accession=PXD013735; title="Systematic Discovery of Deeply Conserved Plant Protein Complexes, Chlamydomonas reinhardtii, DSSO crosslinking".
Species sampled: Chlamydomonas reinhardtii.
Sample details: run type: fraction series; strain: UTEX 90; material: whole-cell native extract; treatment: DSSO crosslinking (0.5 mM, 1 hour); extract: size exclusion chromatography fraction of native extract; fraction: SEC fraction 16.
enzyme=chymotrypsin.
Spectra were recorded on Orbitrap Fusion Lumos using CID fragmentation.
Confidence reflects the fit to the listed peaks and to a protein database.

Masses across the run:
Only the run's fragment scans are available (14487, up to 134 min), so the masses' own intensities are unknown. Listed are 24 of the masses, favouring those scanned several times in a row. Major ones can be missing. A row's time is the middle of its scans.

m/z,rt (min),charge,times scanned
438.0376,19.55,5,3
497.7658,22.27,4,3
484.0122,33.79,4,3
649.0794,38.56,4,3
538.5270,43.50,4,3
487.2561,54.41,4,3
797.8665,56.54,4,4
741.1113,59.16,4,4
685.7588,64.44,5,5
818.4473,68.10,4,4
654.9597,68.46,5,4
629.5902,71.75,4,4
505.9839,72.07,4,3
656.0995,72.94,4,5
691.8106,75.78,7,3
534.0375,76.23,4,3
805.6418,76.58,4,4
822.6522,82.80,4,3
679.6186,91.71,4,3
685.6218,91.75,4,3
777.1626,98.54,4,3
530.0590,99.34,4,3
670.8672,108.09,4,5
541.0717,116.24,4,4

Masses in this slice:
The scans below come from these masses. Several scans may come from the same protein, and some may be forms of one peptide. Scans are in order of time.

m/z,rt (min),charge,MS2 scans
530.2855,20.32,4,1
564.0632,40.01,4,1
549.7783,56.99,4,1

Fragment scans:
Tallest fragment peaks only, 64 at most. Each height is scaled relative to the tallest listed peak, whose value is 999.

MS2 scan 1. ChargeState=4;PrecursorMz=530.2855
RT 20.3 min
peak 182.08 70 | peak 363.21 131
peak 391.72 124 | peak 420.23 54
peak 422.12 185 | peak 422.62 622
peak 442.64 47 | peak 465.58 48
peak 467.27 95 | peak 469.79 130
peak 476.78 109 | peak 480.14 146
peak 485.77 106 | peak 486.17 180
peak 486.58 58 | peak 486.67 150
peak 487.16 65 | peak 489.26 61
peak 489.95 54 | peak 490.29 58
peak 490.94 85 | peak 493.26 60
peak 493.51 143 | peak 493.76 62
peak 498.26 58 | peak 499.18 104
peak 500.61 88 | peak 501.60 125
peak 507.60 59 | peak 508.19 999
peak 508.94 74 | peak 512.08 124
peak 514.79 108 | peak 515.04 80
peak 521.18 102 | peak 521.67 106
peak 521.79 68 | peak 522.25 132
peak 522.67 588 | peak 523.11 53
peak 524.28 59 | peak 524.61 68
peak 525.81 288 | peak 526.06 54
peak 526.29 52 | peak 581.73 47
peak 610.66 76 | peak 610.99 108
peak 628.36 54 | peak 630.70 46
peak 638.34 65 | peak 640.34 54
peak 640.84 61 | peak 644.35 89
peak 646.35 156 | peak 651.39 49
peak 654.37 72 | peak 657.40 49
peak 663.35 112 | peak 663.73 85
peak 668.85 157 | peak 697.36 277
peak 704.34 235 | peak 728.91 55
Proposed peptide: AAARAAAAAGGGGGGGRSTKNILY (0.90)
Marked peaks:
182.08,y1
363.21,b9++
391.72,b10++
420.23,b11++
640.34,y13++
640.84,y13++ isotope
646.35,b23+++
654.37,b8
668.85,y14++
697.36,y15++

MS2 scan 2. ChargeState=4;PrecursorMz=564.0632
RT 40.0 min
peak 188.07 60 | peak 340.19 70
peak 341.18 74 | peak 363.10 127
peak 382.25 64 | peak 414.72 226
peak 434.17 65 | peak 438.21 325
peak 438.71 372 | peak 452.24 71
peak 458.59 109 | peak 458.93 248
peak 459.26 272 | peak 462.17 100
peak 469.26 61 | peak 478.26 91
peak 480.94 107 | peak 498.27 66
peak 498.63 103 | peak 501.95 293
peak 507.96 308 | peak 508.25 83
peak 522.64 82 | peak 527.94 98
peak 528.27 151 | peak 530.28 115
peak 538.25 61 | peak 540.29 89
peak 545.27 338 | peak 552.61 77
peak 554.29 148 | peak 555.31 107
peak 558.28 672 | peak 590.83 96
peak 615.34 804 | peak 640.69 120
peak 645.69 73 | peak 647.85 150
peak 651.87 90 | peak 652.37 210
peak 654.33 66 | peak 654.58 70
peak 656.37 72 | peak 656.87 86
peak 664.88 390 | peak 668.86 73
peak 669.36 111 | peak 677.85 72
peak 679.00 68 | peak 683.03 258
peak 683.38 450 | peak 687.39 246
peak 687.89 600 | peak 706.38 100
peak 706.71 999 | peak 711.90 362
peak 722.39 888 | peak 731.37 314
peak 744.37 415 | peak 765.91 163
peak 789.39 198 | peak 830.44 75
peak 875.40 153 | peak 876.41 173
Proposed peptide: AERNIARQVAANKVSVPDKW isolated at M+1 (0.90)
Marked peaks:
507.96,b14+++
528.27,y9-NH3++
545.27,y4
555.31,b10++
590.83,b11++
640.69,b18+++
647.85,b12++
683.38,b19+++
711.90,b13++
731.37,y6
830.44,y7

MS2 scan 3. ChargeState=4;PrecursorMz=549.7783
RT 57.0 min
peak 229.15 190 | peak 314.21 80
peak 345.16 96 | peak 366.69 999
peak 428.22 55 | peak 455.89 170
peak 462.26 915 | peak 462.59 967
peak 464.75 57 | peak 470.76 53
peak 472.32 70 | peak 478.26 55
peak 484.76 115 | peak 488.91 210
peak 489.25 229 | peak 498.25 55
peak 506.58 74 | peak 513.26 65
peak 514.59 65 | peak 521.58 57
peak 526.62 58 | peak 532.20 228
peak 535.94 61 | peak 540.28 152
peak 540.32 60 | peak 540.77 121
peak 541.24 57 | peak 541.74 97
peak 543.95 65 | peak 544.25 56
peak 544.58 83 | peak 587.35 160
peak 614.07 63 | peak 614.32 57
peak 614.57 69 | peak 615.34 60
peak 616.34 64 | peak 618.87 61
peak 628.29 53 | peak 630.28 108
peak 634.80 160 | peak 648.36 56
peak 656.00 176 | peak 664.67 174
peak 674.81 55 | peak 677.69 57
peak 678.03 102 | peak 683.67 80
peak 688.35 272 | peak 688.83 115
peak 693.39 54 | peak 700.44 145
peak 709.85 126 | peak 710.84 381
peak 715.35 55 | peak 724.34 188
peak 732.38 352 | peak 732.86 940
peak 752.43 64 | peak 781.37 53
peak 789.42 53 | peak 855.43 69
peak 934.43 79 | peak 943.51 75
Proposed peptide: none found

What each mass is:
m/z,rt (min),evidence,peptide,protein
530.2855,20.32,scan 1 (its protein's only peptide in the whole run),AAARAAAAAGGGGGGGRSTKNILY,Flagellar associated protein (A0A2K3CYA1) (rests on one peptide)
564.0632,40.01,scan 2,AERNIARQVAANKVSVPDKW isolated at M+1,ATP-dependent Clp protease proteolytic subunit (A8IH07)
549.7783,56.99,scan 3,unknown,-